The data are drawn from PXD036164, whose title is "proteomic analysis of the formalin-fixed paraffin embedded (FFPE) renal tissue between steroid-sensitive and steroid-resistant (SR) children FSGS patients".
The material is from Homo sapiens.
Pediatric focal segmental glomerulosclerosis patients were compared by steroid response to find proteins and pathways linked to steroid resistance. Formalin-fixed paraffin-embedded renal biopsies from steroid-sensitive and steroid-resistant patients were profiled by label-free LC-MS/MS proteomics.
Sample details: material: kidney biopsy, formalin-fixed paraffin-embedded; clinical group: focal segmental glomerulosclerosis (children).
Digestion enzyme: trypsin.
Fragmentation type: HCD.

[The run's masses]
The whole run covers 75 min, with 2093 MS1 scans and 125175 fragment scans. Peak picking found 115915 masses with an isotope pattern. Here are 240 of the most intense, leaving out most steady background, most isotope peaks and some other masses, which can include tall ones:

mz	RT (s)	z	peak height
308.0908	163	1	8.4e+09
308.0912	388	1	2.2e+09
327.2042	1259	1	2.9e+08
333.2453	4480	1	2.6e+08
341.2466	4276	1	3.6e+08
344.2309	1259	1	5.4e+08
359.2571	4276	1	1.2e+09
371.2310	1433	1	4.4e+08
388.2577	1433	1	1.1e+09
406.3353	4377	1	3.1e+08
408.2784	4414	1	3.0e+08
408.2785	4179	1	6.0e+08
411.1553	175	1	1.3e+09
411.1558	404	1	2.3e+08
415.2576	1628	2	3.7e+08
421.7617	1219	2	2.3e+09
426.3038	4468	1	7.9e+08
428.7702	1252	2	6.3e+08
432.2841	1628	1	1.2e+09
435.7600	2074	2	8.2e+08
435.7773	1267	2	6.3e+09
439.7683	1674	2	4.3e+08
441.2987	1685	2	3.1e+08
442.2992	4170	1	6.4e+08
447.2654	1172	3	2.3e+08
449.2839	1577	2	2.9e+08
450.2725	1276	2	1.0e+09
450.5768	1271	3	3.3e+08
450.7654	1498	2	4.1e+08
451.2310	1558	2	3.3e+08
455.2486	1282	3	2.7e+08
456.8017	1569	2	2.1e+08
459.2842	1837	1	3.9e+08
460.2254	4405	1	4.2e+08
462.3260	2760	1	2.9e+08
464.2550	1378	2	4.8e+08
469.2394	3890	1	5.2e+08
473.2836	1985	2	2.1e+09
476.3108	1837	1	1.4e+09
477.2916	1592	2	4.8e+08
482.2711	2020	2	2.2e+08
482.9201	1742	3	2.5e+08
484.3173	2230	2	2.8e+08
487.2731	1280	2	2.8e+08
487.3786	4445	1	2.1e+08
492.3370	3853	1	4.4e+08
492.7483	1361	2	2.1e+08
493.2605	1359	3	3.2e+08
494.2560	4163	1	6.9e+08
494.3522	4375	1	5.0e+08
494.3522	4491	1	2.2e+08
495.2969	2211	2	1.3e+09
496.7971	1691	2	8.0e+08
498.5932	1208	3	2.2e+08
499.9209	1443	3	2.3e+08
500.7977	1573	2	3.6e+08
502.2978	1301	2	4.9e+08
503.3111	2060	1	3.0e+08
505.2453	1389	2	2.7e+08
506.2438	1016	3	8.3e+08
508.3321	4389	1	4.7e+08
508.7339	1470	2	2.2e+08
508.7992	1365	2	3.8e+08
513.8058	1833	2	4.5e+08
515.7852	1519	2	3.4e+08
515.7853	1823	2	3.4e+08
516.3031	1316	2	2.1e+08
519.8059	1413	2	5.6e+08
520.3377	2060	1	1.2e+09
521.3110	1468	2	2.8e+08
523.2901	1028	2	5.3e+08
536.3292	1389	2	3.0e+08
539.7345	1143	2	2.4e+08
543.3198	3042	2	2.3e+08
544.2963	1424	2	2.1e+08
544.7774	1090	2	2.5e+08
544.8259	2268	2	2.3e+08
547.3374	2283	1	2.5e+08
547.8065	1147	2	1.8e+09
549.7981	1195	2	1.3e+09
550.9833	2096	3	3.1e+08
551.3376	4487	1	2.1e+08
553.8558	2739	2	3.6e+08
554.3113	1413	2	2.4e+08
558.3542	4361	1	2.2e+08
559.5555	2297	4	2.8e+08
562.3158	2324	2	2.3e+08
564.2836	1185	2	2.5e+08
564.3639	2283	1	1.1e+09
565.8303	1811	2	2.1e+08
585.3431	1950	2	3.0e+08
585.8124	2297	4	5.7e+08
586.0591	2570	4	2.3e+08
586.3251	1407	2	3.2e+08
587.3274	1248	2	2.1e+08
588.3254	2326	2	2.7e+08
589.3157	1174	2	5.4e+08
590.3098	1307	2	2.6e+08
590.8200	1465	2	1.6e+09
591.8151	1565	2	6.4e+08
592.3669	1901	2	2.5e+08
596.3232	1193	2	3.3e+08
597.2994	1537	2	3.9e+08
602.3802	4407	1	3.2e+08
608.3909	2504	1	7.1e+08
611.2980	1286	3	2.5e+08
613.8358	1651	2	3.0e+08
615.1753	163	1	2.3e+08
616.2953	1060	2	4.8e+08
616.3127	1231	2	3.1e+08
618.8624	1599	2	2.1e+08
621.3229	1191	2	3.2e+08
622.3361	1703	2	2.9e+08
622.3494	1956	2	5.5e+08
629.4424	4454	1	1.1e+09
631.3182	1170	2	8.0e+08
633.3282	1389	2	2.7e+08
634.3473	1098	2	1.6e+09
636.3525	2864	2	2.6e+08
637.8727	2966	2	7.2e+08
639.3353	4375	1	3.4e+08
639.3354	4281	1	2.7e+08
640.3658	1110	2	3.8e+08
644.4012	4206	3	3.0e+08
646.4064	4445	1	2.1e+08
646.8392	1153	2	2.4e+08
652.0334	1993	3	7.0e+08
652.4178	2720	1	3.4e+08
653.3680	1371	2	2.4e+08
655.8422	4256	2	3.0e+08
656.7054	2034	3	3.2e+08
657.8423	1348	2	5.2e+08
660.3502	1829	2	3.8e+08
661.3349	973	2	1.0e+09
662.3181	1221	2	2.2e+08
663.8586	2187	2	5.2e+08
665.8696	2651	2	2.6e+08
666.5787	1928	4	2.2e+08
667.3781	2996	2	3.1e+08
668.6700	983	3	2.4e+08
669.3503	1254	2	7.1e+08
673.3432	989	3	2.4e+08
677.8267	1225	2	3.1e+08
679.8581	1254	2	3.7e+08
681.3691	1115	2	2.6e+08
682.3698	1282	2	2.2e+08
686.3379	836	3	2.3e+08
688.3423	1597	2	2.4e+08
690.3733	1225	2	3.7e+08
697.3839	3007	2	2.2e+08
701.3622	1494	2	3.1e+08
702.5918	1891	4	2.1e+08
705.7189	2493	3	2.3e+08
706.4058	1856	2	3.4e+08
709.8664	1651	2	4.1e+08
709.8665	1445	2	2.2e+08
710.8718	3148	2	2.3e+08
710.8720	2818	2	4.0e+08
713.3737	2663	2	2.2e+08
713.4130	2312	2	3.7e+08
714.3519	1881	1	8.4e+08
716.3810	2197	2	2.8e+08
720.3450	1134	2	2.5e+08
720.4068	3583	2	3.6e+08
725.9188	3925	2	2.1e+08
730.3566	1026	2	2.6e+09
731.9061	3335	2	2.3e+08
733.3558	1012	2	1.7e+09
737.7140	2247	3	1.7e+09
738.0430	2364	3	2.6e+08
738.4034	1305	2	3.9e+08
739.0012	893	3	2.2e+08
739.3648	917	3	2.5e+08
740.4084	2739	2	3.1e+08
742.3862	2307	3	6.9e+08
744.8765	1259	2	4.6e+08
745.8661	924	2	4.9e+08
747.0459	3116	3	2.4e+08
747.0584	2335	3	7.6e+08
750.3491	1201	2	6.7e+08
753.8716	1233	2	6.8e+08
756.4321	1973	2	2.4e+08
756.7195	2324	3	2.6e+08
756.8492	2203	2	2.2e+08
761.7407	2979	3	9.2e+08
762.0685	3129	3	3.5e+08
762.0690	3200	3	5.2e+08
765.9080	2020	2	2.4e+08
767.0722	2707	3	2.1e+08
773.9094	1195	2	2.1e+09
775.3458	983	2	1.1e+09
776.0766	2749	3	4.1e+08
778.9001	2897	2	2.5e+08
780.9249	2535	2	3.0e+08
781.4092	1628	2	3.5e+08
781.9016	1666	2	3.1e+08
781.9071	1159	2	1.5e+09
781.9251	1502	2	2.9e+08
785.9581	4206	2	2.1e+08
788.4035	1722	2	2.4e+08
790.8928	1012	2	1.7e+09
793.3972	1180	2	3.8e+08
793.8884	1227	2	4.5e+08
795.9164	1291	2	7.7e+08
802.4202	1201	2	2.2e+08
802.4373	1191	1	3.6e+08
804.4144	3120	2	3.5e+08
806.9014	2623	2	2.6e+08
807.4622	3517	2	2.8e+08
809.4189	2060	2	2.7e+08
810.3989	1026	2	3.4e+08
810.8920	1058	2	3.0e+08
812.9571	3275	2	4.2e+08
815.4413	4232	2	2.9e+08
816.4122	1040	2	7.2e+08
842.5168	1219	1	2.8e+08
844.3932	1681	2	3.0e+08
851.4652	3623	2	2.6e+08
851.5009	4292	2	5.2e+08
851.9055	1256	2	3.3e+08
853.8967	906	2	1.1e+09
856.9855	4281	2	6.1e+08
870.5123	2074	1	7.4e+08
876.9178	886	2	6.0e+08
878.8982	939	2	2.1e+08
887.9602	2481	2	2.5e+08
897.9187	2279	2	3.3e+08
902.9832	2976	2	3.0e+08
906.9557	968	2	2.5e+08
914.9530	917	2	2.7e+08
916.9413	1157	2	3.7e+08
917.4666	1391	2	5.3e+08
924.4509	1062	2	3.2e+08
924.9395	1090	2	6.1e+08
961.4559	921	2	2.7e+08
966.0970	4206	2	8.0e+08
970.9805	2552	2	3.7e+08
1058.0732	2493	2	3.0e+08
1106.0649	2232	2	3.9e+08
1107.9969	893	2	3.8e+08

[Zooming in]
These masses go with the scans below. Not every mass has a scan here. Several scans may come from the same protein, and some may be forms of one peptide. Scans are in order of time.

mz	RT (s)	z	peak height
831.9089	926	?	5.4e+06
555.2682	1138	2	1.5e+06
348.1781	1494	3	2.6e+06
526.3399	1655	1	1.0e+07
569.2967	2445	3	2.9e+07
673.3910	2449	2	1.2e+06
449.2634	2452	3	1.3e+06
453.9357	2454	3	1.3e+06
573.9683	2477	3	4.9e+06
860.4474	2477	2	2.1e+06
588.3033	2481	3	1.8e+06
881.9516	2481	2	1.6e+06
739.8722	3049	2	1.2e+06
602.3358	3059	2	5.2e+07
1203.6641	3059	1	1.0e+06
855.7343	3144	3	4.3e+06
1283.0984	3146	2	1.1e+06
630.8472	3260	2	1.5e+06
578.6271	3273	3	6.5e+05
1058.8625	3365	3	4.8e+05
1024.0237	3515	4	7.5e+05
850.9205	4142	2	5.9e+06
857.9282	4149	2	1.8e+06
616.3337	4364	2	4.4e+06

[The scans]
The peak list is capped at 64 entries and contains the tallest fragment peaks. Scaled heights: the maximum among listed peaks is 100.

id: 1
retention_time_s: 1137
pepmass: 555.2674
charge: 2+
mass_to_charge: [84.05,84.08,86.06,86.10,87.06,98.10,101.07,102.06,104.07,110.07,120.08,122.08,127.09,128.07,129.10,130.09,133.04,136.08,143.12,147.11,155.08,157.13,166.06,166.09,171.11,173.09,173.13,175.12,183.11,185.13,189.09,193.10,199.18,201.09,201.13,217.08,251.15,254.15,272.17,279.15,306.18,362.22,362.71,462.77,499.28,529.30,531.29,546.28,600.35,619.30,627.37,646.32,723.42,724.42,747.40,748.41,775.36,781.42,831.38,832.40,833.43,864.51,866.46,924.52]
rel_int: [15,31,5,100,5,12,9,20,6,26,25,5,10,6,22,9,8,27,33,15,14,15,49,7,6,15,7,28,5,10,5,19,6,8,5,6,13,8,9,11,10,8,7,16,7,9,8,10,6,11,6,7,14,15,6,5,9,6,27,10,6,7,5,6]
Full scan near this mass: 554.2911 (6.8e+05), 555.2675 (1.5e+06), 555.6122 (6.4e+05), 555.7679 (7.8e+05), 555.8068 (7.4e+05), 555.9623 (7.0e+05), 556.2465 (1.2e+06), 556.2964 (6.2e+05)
Top hit: (fo)-HLPDGNIC(cam)R
Estimated confidence: good, 90%
Could also be: n/a
Source protein: Serine hydrolase BPHL (BPHL, Q86WA6)
Assignments:
imm L/I: 86.10
imm N: 87.06
imm H: 110.07
imm C(cam): 133.04
b1: 166.06
y1: 175.12
a2: 251.15
b2: 279.15
y5: 619.30
y7: 831.38

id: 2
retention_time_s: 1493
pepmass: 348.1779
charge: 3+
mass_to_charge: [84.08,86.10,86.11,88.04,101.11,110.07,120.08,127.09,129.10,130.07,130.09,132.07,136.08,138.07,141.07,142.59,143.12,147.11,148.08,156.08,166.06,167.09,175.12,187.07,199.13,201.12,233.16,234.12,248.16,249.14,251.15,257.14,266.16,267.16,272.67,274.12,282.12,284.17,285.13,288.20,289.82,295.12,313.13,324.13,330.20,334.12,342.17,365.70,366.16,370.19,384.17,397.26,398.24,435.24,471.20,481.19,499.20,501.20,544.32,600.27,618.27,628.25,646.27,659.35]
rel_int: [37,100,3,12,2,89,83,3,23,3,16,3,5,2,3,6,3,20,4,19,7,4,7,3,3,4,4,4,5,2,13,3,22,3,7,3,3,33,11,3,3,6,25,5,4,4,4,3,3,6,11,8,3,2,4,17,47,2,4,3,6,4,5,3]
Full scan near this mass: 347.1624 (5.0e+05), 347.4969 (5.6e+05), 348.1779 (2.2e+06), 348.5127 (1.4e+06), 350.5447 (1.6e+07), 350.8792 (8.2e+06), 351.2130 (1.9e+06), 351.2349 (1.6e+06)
Top hit: (fo)-FHADFIHK
Estimated confidence: good, 85%
Could also be: n/a
Source protein: Serine hydrolase BPHL (BPHL, Q86WA6)
Assignments:
imm K-NH3: 84.08
imm L/I: 86.10
imm D: 88.04
imm K: 101.11
imm H: 110.07
imm F: 120.08
y1-H2O: 129.10
y1-NH3: 130.09
y2 2+: 142.59
y1: 147.11
a1: 148.08
int(AD): 187.07
y3 2+: 199.13
int(IH): 251.15
y2-H2O: 266.16
y4 2+: 272.67
y2: 284.17
y7 3+: 289.82
b2-H2O: 295.12
b2: 313.13
int(HAD): 324.13
p-H2O 3+: 342.17
y6 2+: 365.70
b3: 384.17
y3: 397.26
a4: 471.20
b4-H2O: 481.19
b4: 499.20
y4: 544.32
a5: 618.27
b5-H2O: 628.25
b5: 646.27
y5: 659.35

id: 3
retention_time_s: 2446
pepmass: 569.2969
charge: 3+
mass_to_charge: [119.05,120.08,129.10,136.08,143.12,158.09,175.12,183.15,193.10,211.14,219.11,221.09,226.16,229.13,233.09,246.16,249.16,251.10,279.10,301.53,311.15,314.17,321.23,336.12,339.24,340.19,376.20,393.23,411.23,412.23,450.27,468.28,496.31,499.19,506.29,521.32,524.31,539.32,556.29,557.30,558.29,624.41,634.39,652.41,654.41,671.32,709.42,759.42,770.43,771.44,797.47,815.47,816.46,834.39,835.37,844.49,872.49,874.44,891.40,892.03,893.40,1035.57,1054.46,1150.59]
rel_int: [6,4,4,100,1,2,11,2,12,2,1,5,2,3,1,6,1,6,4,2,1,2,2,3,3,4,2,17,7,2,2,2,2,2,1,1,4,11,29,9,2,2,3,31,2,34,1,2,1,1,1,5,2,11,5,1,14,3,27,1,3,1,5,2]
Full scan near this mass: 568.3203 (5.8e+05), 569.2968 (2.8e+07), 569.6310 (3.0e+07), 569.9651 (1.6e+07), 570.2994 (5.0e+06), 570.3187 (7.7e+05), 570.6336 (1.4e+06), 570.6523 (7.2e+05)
Top hit: KPLEALYGYDYFAR
Estimated confidence: firm, 99%
Could also be: n/a
Source protein: Serine hydrolase BPHL (BPHL, Q86WA6)
Assignments:
imm F: 120.08
imm Y: 136.08
y1-NH3: 158.09
y1: 175.12
int(PL-CO): 183.15
int(YG-CO): 193.10
int(PL): 211.14
int(YG): 221.09
b2: 226.16
y2-NH3: 229.13
y2: 246.16
int(YD-CO): 251.10
int(YD): 279.10
int(LEA): 314.17
b3-H2O: 321.23
b3: 339.24
int(PLE): 340.19
y3-NH3: 376.20
y3: 393.23
int(PLEA): 411.23
b4-H2O: 450.27
b4: 468.28
b5-H2O: 521.32
int(PLEAL): 524.31
b5: 539.32
y4: 556.29
a6: 624.41
b6-H2O: 634.39
b6: 652.41
y5: 671.32
b7-H2O: 797.47
b7: 815.47
y6: 834.39
a8: 844.49
b8: 872.49
y7: 891.40
y8: 1054.46
b10: 1150.59

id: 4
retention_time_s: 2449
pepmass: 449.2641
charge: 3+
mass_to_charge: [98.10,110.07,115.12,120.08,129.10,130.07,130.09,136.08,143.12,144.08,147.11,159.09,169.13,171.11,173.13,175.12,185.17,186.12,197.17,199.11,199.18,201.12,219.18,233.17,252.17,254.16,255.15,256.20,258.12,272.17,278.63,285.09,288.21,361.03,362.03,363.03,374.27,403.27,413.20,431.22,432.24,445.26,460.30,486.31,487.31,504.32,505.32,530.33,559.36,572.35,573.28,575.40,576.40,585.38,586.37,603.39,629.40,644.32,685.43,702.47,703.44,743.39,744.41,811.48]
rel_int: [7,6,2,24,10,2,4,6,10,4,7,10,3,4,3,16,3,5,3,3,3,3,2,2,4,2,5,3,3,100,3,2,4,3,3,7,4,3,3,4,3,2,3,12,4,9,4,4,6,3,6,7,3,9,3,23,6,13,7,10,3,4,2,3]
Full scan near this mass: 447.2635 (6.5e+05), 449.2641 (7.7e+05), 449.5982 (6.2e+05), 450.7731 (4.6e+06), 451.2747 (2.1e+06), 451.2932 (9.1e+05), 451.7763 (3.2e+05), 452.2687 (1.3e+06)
Top hit: K(me)LFTVVAWDPR
Estimated confidence: good, 90%
Could also be: n/a
Source protein: Serine hydrolase BPHL (BPHL, Q86WA6)
Assignments:
a1: 115.12
imm F: 120.08
int(VA-CO): 143.12
imm W: 159.09
int(VA): 171.11
int(TV-CO): 173.13
y1: 175.12
int(TV): 201.12
y2-H2O: 254.16
y2-NH3: 255.15
b2: 256.20
y2: 272.17
y4-NH3 2+: 278.63
b3: 403.27
b4-H2O: 486.31
b4: 504.32
y4: 573.28
b5-H2O: 585.38
b5: 603.39
y5: 644.32
b6-NH3: 685.43
b6: 702.47
y6: 743.39

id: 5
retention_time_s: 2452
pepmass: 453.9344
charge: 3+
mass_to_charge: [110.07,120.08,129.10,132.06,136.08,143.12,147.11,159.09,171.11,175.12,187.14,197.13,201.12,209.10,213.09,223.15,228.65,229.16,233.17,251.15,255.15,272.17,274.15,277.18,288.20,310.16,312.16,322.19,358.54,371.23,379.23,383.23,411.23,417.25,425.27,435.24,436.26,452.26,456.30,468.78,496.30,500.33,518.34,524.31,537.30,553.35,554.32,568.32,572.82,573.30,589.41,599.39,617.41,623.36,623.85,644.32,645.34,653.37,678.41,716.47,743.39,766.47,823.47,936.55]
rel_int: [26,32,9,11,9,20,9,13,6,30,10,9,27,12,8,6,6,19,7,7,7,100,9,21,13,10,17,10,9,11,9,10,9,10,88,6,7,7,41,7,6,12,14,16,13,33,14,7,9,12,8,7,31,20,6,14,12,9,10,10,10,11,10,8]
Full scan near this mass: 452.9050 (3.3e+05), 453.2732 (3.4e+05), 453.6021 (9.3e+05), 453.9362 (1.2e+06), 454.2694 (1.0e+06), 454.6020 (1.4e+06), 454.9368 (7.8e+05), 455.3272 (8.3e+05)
Against scan 4, the neutral mass is about 14.01 Da heavier. Recurring here: scan 4's y1, y2, y5 and y6. Moved by the same mass: that scan's b4 to 518.34, b5 to 617.41, b6 to 716.47.
Top hit: K(me2)LFTVVAWDPR
Estimated confidence: tentative, 55%
Could also be: n/a
Source protein: Serine hydrolase BPHL (BPHL, Q86WA6), if the peptide is right
Assignments:
imm F: 120.08
imm W: 159.09
y1: 175.12
y2-NH3: 255.15
y2: 272.17
b4-H2O: 500.33
b4: 518.34
a5: 589.41
b5-H2O: 599.39
b5: 617.41
y5: 644.32
b6: 716.47
y6: 743.39

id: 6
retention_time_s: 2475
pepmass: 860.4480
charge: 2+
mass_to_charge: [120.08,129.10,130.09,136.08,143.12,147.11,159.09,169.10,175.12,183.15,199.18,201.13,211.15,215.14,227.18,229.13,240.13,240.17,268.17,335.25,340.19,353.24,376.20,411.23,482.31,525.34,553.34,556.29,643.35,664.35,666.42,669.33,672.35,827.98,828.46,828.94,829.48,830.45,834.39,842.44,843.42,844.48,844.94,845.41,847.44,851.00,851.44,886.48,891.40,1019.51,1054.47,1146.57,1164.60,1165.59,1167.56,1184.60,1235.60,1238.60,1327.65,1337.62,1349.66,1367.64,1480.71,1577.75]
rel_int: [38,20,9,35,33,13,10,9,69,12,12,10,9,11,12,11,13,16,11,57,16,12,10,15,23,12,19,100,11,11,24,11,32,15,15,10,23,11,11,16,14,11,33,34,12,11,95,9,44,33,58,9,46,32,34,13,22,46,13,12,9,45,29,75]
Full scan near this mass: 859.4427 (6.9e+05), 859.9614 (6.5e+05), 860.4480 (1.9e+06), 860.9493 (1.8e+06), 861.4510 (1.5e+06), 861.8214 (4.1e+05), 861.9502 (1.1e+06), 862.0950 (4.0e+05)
Compared with scan 3, the neutral mass is about 14.01 Da heavier. Recurring here: that scan's y1, y4, y6, y7 and y8. Moved by the same mass: that scan's b2 to 240.17, b4 to 482.31, b5 to 553.34, b6 to 666.42, b7 to 829.48.
Top hit: K(me)PLEALYGYDYFAR
Estimated confidence: good, 90%
Could also be: n/a
Source protein: Serine hydrolase BPHL (BPHL, Q86WA6)
Assignments:
imm F: 120.08
imm Y: 136.08
y1: 175.12
int(PL-CO): 183.15
int(PL): 211.15
y2-NH3: 229.13
b2: 240.17
b3-H2O: 335.25
y3-NH3: 376.20
int(PLEA): 411.23
b4: 482.31
b5: 553.34
y4: 556.29
b6: 666.42
b7: 829.48
y6: 834.39
p-H2O 2+: 851.44
y7: 891.40
y8: 1054.47
b10-H2O: 1146.57
b10: 1164.60
y9: 1167.56
y10: 1238.60
b11: 1327.65
y11: 1367.64
y12: 1480.71
y13: 1577.75

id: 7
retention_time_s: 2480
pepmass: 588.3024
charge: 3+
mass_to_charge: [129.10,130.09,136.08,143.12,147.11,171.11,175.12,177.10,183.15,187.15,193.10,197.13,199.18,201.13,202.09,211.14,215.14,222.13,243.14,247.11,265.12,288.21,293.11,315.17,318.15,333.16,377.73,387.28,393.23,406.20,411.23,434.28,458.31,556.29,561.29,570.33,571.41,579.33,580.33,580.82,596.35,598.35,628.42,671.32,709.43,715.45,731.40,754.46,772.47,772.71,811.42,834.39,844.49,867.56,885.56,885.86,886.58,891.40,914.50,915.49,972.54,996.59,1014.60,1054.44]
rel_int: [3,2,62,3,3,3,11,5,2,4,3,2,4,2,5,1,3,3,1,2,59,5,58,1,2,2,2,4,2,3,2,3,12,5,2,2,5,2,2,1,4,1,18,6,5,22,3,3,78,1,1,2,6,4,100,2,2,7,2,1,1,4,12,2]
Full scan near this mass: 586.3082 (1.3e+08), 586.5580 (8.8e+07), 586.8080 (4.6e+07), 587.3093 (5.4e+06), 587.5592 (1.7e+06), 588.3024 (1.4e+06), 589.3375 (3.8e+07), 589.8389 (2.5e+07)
Top hit: KPLE(cam)ALYGYDYFAR
Estimated confidence: tentative, 40%
Could also be: (cam)-KPLEALYGYDYFAR (speculative, 30%)
These differ only in where the modification sits.
Source protein: Serine hydrolase BPHL (BPHL, Q86WA6), if the peptide is right
Assignments (best match):
imm Y: 136.08
y1: 175.12
y3: 393.23
y4: 556.29
y5: 671.32
b6: 709.43
y6: 834.39
y7: 891.40

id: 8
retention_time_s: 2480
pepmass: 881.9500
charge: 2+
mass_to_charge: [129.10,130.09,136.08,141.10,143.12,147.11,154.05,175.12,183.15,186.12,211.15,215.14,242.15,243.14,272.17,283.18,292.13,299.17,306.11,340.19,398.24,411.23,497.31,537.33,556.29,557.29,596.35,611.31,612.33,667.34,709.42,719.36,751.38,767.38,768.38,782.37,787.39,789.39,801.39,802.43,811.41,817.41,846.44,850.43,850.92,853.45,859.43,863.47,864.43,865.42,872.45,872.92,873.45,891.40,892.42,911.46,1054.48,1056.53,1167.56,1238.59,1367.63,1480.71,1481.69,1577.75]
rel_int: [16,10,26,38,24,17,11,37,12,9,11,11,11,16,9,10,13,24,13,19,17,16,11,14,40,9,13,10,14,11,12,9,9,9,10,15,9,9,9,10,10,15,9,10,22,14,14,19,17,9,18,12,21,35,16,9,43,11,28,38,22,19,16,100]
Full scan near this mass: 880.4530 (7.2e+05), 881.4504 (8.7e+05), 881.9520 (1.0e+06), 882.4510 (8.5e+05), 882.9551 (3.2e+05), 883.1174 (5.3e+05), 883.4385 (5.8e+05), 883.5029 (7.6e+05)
Against scan 3, this peptide measures about 57.02 Da heavier. Recurring here: that scan's y1, y4, y7 and y8. Moved by the same mass: scan 3's b2 to 283.18, b5 to 596.35, b6 to 709.42.
Top hit: (cam)-KPLEALYGYDYFAR
Estimated confidence: tentative, 60%
Could also be: K(cam)PLEALYGYDYFAR (speculative, 30%)
These differ only in where the modification sits.
Source protein: Serine hydrolase BPHL (BPHL, Q86WA6)
Assignments (best match):
imm Y: 136.08
y1: 175.12
b1: 186.12
b2: 283.18
y4: 556.29
b5: 596.35
b6: 709.42
y13 2+: 789.39
p-NH3 2+: 873.45
y7: 891.40
y8: 1054.48
y9: 1167.56
y10: 1238.59
y11: 1367.63
y12: 1480.71
y13: 1577.75

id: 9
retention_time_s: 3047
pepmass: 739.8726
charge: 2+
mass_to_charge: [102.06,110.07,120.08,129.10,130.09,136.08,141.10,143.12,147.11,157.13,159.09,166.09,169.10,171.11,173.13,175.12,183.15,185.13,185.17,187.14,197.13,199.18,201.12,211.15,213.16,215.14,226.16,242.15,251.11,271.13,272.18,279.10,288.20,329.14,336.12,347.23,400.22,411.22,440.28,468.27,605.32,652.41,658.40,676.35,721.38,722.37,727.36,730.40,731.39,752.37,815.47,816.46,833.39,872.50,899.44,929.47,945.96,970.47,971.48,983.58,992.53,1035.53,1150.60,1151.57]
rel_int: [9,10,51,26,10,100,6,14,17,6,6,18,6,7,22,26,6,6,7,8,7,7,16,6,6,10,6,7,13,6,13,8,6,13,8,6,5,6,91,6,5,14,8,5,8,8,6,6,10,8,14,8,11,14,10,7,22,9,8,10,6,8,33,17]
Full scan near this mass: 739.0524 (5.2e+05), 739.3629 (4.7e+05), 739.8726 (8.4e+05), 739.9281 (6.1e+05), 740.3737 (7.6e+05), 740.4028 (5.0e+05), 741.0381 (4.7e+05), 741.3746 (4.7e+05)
Compared with scan 3, the neutral mass is about 227.14 Da lighter. Shared peaks include scan 3's b2, b6, b7, b8 and b10. Moved by the same mass: that scan's y3 to 166.09 (y1 here), y4 to 329.14 (y2 here).
Top hit: KPLEALYGYDYF
Estimated confidence: firm, 99%
Could also be: n/a
Source protein: Serine hydrolase BPHL (BPHL, Q86WA6)
Assignments:
imm E: 102.06
imm F: 120.08
imm Y: 136.08
y1: 166.09
b2: 226.16
y2: 329.14
int(GYD): 336.12
b6: 652.41
b7: 815.47
b8: 872.50
b9: 1035.53
b10: 1150.60

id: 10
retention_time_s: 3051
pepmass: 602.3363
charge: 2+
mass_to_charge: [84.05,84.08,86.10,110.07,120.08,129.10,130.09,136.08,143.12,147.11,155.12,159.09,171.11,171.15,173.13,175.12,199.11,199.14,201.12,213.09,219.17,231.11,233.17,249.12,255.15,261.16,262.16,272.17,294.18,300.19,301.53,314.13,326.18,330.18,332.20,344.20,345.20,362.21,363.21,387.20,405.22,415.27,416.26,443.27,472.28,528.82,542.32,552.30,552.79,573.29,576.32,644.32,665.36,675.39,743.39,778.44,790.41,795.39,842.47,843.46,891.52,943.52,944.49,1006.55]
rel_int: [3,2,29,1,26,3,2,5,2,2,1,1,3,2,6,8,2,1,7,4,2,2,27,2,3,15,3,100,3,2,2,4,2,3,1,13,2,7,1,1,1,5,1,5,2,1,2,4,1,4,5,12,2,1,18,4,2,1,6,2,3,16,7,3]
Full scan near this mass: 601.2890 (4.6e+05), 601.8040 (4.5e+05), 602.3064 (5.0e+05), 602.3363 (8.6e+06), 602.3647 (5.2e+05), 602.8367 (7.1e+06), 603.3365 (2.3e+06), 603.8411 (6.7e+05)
Against scan 4, the neutral mass is about 142.11 Da lighter. Recurring here: scan 4's y1, y2, y4, y5 and y6. Moved by the same mass: that scan's b3 to 261.16 (b2 here), b4 to 362.21 (b3 here).
Top hit: LFTVVAWDPR
Estimated confidence: firm, 99%
Could also be: n/a
Source protein: Serine hydrolase BPHL (BPHL, Q86WA6)
Assignments:
imm L/I: 86.10
imm F: 120.08
int(VA-CO): 143.12
imm W: 159.09
int(VA): 171.11
int(TV-CO): 173.13
y1: 175.12
int(VV): 199.14
int(TV): 201.12
int(DP): 213.09
a2: 233.17
int(FT): 249.12
y2-NH3: 255.15
b2: 261.16
y2: 272.17
int(TVV): 300.19
b3-H2O: 344.20
b3: 362.21
y3: 387.20
b4-H2O: 443.27
y4: 573.29
y5: 644.32
y6: 743.39
y7: 842.47
y8: 943.52

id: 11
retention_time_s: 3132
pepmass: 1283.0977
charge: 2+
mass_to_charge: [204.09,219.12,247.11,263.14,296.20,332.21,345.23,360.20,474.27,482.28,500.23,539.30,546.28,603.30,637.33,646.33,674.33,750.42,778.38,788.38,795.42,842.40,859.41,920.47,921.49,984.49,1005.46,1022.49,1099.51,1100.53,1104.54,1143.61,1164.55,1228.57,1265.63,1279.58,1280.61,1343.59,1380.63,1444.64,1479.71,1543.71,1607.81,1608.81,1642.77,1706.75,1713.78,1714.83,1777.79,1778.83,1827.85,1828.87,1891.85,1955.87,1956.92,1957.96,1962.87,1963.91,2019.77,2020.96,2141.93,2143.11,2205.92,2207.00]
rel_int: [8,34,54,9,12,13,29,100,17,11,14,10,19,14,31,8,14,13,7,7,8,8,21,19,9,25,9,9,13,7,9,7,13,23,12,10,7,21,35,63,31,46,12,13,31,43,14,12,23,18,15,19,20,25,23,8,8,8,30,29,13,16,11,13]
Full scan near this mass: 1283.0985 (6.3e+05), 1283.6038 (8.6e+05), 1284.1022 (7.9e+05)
Top hit: M(ox)VIWGANAYVTDEDSM(ox)IYEGIR
Estimated confidence: firm, 99%
Could also be: n/a
Source protein: Serine hydrolase BPHL (BPHL, Q86WA6)
Assignments:
a2: 219.12
b2: 247.11
int(YV): 263.14
b3-CH4SO: 296.20
a3: 332.21
y3: 345.23
b3: 360.20
y4: 474.27
b4-CH4SO: 482.28
b5-CH4SO: 539.30
b4: 546.28
b5: 603.30
y5: 637.33
b6: 674.33
y6: 750.42
b7: 788.38
b8-CH4SO: 795.42
b8-NH3: 842.40
b8: 859.41
y8: 984.49
b9-NH3: 1005.46
b9: 1022.49
y9: 1099.51
b10-NH3: 1104.54
y10-CH4SO: 1164.55
y10: 1228.57
y11: 1343.59
y12-CH4SO: 1380.63
y12: 1444.64
y13-CH4SO: 1479.71
y13: 1543.71
y14-CH4SO: 1642.77
y14: 1706.75
y15: 1777.79
y16-CH4SO: 1827.85
y16: 1891.85
y17: 1962.87

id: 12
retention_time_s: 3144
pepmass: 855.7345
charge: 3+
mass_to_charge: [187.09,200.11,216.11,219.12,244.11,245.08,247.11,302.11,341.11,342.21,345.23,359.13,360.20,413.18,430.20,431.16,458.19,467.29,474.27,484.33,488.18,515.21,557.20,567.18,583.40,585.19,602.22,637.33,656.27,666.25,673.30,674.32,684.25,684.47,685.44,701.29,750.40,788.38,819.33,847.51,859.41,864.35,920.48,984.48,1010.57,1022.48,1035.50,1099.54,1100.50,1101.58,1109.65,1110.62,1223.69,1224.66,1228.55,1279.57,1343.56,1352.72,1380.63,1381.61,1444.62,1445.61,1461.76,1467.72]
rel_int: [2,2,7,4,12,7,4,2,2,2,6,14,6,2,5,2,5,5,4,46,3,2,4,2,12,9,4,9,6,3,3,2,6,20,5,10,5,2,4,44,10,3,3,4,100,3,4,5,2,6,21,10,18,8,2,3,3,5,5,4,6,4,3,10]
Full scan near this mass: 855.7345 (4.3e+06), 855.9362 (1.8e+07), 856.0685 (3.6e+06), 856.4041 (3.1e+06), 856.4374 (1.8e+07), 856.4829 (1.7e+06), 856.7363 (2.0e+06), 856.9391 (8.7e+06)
The same neutral mass as scan 11, in a different charge state and at about the same time. Recurring here: scan 11's b9, y3, y4, y5, y6, y8, y10 and y12.
Top hit: M(ox)VIWGANAYVTDEDSM(ox)IYEGIR
Estimated confidence: good, 90%
Could also be: n/a
Source protein: Serine hydrolase BPHL (BPHL, Q86WA6)
Assignments:
a2: 219.12
b2: 247.11
y3: 345.23
y4: 474.27
y5: 637.33
y6: 750.40
b7: 788.38
b8: 859.41
y8-CH4SO: 920.48
y8: 984.48
b9: 1022.48
y10: 1228.55
y11-CH4SO: 1279.57
y11: 1343.56
y12-CH4SO: 1380.63
y12: 1444.62
Further peaks fit a co-eluting peptide: GWDENVYYTVPLVR, charge 2, m/z 855.94; its peaks: b2 244.11, y4 484.33, y5 583.40, b5 602.22, b7 864.35, y8 1010.57, y11 1352.72

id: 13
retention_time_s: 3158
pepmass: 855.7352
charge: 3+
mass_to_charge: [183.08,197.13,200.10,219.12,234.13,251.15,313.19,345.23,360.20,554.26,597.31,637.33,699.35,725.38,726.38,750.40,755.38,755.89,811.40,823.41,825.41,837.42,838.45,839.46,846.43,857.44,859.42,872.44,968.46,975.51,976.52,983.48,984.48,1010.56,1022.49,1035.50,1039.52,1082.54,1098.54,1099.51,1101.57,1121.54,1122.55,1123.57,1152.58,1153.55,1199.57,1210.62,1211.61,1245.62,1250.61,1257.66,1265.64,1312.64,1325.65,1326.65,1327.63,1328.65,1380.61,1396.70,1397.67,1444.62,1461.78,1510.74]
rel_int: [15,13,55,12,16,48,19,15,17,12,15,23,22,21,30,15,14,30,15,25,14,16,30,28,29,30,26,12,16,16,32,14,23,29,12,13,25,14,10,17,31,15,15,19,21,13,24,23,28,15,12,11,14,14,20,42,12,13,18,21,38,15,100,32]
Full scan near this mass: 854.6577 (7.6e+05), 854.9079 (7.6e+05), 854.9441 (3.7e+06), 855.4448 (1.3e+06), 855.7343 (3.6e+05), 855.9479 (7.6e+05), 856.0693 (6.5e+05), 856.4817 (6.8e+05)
Same precursor as scan 12 and at about the same time. Shared peaks include that scan's b8, b9, y3, y5, y6, y8 and y12.
Top hit: M(ox)VIWGANAYVTDEDSM(ox)IYEGIR
Estimated confidence: good, 90%
Could also be: n/a
Source protein: Serine hydrolase BPHL (BPHL, Q86WA6)
Assignments:
a2: 219.12
y3: 345.23
b3: 360.20
y5: 637.33
y6: 750.40
b8: 859.42
y8: 984.48
b9: 1022.49
y9: 1099.51
b10: 1121.54
y12: 1444.62

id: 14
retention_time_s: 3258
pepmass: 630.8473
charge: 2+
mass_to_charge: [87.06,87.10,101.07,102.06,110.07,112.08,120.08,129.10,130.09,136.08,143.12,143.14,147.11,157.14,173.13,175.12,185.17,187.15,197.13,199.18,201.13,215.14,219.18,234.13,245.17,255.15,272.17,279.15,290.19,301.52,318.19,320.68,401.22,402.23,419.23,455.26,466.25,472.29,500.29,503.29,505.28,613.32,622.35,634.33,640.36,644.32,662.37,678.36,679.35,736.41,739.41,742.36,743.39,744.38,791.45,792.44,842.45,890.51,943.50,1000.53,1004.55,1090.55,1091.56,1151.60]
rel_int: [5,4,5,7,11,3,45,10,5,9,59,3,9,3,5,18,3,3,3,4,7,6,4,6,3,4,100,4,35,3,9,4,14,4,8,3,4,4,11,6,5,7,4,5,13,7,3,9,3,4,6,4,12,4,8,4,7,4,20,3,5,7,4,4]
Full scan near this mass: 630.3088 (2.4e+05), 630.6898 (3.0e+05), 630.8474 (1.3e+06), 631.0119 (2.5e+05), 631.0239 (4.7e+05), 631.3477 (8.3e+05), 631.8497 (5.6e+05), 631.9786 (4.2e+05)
Against scan 10, this peptide measures about 57.02 Da heavier. Shared peaks include scan 10's y1, y2, y5, y6, y7 and y8. Moved by the same mass: scan 10's b2 to 318.19, b3 to 419.23.
Top hit: (cam)-LFTVVAWDPR
Estimated confidence: fair, 70%
Could also be: n/a
Source protein: Serine hydrolase BPHL (BPHL, Q86WA6), if the peptide is right
Assignments:
imm F: 120.08
a1: 143.12
int(TV-CO): 173.13
y1: 175.12
int(TV): 201.13
y2-NH3: 255.15
y2: 272.17
a2: 290.19
b2: 318.19
b3-H2O: 401.22
b3: 419.23
b4-H2O: 500.29
y5: 644.32
y6: 743.39
y7: 842.45
y8: 943.50

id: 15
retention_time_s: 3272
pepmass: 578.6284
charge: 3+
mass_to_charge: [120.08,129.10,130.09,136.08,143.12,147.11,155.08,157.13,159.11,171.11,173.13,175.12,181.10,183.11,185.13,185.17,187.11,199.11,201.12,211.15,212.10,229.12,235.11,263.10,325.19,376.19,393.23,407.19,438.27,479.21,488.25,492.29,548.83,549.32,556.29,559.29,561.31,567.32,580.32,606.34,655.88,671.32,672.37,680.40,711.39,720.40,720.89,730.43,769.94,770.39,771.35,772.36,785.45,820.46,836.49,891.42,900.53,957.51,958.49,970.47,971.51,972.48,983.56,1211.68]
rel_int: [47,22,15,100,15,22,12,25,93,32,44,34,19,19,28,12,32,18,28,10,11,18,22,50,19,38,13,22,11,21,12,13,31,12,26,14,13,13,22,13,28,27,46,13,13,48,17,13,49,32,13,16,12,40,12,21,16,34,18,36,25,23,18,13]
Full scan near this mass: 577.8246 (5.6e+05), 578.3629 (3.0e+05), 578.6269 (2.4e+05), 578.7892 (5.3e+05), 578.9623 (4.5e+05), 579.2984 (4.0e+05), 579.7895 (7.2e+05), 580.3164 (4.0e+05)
Top hit: K(fo)PLEALYGYDYFAR
Estimated confidence: tentative, 45%
Could also be: n/a
Source protein: Serine hydrolase BPHL (BPHL, Q86WA6), if the peptide is right
Assignments:
imm F: 120.08
a1: 129.10
imm Y: 136.08
y1: 175.12
y3: 393.23
y4: 556.29
b5: 567.32
y5: 671.32
b6: 680.40
y7: 891.42

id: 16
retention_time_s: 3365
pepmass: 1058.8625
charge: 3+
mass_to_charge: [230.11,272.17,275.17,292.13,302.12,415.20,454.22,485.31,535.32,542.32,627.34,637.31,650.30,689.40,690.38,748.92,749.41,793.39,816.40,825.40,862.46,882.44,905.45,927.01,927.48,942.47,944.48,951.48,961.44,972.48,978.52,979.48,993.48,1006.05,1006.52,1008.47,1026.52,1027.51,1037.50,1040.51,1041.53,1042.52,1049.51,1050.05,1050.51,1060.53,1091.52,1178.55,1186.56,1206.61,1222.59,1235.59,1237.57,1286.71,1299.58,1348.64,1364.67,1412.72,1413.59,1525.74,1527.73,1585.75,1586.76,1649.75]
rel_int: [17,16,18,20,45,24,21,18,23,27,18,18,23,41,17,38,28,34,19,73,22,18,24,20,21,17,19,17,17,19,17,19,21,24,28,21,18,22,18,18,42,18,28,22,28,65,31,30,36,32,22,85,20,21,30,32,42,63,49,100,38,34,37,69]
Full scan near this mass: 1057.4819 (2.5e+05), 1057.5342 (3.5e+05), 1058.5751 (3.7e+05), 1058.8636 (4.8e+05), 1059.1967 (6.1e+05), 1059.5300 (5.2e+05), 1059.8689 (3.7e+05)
Top hit: YQQTGEGDHAVLLLP(ox)GMLGSGETDFGPQLK
Estimated confidence: fair, 70%
Could also be: YQQTGEGDHAVLLLPGM(ox)LGSGETDFGPQLK (speculative, 20%)
These differ only in where the modification sits.
Source protein: Serine hydrolase BPHL (BPHL, Q86WA6)
Assignments (best match):
b2: 292.13
y4: 485.31
y5: 542.32
b12 2+: 650.30
y6: 689.40
y16-H2O 2+: 816.40
y16 2+: 825.40
y8: 905.45
b20 2+: 1042.52
y10: 1091.52
y11: 1178.55
y12: 1235.59
b12: 1299.58
y13: 1348.64
b14: 1525.74
y16: 1649.75

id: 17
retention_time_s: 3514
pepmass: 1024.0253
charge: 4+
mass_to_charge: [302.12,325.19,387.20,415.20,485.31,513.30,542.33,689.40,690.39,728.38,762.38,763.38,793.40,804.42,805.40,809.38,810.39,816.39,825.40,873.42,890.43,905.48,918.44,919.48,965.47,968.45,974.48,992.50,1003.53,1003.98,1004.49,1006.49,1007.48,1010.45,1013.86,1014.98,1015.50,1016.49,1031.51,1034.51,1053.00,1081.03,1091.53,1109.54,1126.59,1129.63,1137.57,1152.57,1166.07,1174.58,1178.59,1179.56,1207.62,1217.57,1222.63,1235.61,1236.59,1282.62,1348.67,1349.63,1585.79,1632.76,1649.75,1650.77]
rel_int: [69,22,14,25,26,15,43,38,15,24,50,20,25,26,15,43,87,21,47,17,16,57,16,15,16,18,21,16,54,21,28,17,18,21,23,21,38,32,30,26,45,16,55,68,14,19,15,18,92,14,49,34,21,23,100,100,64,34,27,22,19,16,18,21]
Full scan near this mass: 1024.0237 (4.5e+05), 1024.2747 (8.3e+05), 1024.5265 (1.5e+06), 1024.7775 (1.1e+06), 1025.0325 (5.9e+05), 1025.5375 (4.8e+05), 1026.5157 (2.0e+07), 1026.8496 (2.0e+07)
Top hit: VAVN(deam)GVQLHYQQTGEGDHAVLLLP(ox)GMLGSGETDFGPQLK
Estimated confidence: fair, 70%
Could also be: VAVN(deam)GVQLHYQQTGEGDHAVLLLPGM(ox)LGSGETDFGPQLK (speculative, 15%)
These differ only in where the modification sits.
Source protein: Serine hydrolase BPHL (BPHL, Q86WA6)
Assignments (best match):
int(P(ox)GM): 302.12
y4: 485.31
y5: 542.33
y6: 689.40
y7: 804.42
y16-H2O 2+: 816.39
y16 2+: 825.40
y17-NH3 2+: 873.42
b17-H2O 2+: 890.43
y8: 905.48
y29 3+: 1004.49
y9-H2O: 1016.49
y9: 1034.51
b20 2+: 1053.00
y10: 1091.53
b21 2+: 1109.54
b22 2+: 1166.07
y11: 1178.59
y12-H2O: 1217.57
b23 2+: 1222.63
y12: 1235.61
y13: 1348.67
b31-H2O 2+: 1585.79
y16-NH3: 1632.76
y16: 1649.75
y16 isotope: 1650.77

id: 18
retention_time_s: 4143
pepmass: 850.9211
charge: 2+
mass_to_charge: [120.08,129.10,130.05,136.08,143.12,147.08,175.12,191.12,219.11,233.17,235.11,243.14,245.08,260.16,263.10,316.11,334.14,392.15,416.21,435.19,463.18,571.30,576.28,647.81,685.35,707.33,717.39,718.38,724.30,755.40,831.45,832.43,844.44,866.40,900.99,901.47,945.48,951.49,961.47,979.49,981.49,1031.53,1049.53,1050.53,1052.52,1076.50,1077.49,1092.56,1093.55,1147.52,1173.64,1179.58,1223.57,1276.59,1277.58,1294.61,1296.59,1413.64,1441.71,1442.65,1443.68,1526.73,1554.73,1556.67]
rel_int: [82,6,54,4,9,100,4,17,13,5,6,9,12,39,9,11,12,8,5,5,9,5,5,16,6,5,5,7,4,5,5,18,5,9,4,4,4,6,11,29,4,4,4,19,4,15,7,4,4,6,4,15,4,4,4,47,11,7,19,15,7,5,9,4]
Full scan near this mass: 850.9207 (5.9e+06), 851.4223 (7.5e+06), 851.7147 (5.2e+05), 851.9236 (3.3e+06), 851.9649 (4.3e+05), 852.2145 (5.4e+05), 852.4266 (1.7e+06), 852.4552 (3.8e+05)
Top hit: FADEFNK(me)LAEDFLQ
Estimated confidence: good, 90%
Could also be: n/a
Source protein: Serine hydrolase BPHL (BPHL, Q86WA6)
Assignments:
imm F: 120.08
y1-NH3: 130.05
y1: 147.08
a2: 191.12
b2: 219.11
int(DF-CO): 235.11
y2-NH3: 243.14
int(DE): 245.08
y2: 260.16
int(DF): 263.10
int(ADE): 316.11
b3: 334.14
int(DEF): 392.15
a4: 435.19
b4: 463.18
b11 2+: 647.81
b6: 724.30
b7: 866.40
b8-H2O: 961.47
b8: 979.49
b9: 1050.53
b10: 1179.58
b11-H2O: 1276.59
b11-NH3: 1277.58
b11: 1294.61
b13: 1554.73

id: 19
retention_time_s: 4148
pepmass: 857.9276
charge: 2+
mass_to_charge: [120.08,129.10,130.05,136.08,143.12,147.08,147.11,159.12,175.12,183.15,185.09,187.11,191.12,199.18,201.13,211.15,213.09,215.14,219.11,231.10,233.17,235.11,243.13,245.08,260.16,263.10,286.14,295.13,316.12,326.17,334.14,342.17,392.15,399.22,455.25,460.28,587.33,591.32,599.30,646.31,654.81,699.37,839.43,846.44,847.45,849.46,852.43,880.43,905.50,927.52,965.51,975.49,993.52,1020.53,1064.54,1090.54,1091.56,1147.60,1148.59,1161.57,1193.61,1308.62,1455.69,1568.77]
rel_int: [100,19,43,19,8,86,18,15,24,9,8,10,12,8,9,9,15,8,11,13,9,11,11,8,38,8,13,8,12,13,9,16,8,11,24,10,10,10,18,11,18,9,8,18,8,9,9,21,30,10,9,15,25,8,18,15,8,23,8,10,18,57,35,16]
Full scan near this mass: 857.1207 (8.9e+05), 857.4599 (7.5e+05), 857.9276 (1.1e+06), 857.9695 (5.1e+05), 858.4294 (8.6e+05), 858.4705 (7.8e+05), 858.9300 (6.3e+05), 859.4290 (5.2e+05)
Compared with scan 18, this peptide measures about 14.01 Da heavier. Shared peaks include scan 18's b2, b3 and y1. Moved by the same mass, divided by the ion's charge: scan 18's b7 to 880.43, b8 to 993.52, b9 to 1064.54, b11 to 1308.62, b11 2+ to 654.81.
Top hit: FADEFNK(me2)LAEDFLQ
Estimated confidence: good, 85%
Could also be: n/a
Source protein: Serine hydrolase BPHL (BPHL, Q86WA6)
Assignments:
imm F: 120.08
y1-NH3: 130.05
y1: 147.08
a2: 191.12
b2: 219.11
y2-NH3: 243.13
int(DE): 245.08
int(ADE): 316.12
b3: 334.14
b11 2+: 654.81
a7: 852.43
b7: 880.43
b8-H2O: 975.49
b8: 993.52
b9: 1064.54
b11: 1308.62
b12: 1455.69
b13: 1568.77

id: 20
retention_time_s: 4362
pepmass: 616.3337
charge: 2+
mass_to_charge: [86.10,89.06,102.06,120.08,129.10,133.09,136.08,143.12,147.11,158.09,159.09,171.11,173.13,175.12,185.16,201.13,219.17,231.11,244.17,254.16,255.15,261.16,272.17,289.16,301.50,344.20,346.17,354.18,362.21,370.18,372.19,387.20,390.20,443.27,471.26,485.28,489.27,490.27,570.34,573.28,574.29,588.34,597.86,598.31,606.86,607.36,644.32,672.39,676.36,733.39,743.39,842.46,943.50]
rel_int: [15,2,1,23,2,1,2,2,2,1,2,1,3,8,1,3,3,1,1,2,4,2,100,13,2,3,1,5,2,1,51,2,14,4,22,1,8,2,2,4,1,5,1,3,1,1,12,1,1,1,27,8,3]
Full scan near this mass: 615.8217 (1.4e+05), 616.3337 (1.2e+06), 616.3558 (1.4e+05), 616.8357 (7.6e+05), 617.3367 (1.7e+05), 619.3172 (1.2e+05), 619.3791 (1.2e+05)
Compared with scan 10, the neutral mass is about 27.99 Da heavier. Shared peaks include scan 10's y1, y2, y3, y4, y5, y6, y7 and y8. Shifted by that mass: that scan's b2 to 289.16, b3 to 390.20.
Top hit: (fo)-LFTVVAWDPR
Estimated confidence: good, 90%
Could also be: n/a
Source protein: Serine hydrolase BPHL (BPHL, Q86WA6)
Assignments:
imm L/I: 86.10
imm F: 120.08
int(VA-CO): 143.12
y1-NH3: 158.09
imm W: 159.09
int(VA): 171.11
int(TV-CO): 173.13
y1: 175.12
int(TV): 201.13
y2-H2O: 254.16
y2-NH3: 255.15
a2: 261.16
y2: 272.17
b2: 289.16
a3: 362.21
y3-NH3: 370.18
y6 2+: 372.19
y3: 387.20
b3: 390.20
b4-H2O: 471.26
b4: 489.27
b5-H2O: 570.34
y4: 573.28
b5: 588.34
y5: 644.32
y6: 743.39
y7: 842.46
y8: 943.50

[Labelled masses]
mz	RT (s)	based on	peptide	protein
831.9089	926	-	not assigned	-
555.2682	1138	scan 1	(fo)-HLPDGNIC(cam)R	BPHL
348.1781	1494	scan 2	(fo)-FHADFIHK	BPHL
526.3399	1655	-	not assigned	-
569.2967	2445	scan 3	KPLEALYGYDYFAR	BPHL
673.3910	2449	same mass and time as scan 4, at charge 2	K(me)LFTVVAWDPR	BPHL
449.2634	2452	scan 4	K(me)LFTVVAWDPR	BPHL
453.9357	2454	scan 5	K(me2)LFTVVAWDPR (uncertain)	BPHL, if the peptide is right
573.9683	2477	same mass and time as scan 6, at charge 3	K(me)PLEALYGYDYFAR	BPHL
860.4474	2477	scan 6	K(me)PLEALYGYDYFAR	BPHL
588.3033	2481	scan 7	KPLE(cam)ALYGYDYFAR (only a guess)	BPHL, if the peptide is right
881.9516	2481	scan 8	(cam)-KPLEALYGYDYFAR (site uncertain)	BPHL
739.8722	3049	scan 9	KPLEALYGYDYF	BPHL
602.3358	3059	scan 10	LFTVVAWDPR	BPHL
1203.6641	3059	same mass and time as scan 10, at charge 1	LFTVVAWDPR	BPHL
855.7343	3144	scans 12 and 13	M(ox)VIWGANAYVTDEDSM(ox)IYEGIR	BPHL
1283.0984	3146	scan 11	M(ox)VIWGANAYVTDEDSM(ox)IYEGIR	BPHL
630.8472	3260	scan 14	(cam)-LFTVVAWDPR (uncertain)	BPHL, if the peptide is right
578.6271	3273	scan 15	K(fo)PLEALYGYDYFAR (only a guess)	BPHL, if the peptide is right
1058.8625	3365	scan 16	YQQTGEGDHAVLLLP(ox)GMLGSGETDFGPQLK (site uncertain)	BPHL
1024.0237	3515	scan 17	VAVN(deam)GVQLHYQQTGEGDHAVLLLP(ox)GMLGSGETDFGPQLK (site uncertain)	BPHL
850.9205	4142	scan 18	FADEFNK(me)LAEDFLQ	BPHL
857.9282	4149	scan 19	FADEFNK(me2)LAEDFLQ	BPHL
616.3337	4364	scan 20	(fo)-LFTVVAWDPR	BPHL

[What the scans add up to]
- Scans 1, 2, 3, 4, 6, 8, 9, 10, 11, 12, 13, 16, 17, 18, 19 and 20: 10 peptides of Serine hydrolase BPHL (BPHL, Q86WA6). These scans cover residues 44-82, 87-97, 159-180, 191-204, 218-226, 250-257 and 278-291 of its 291 residues. Scans 5, 7, 14 and 15 may belong here too.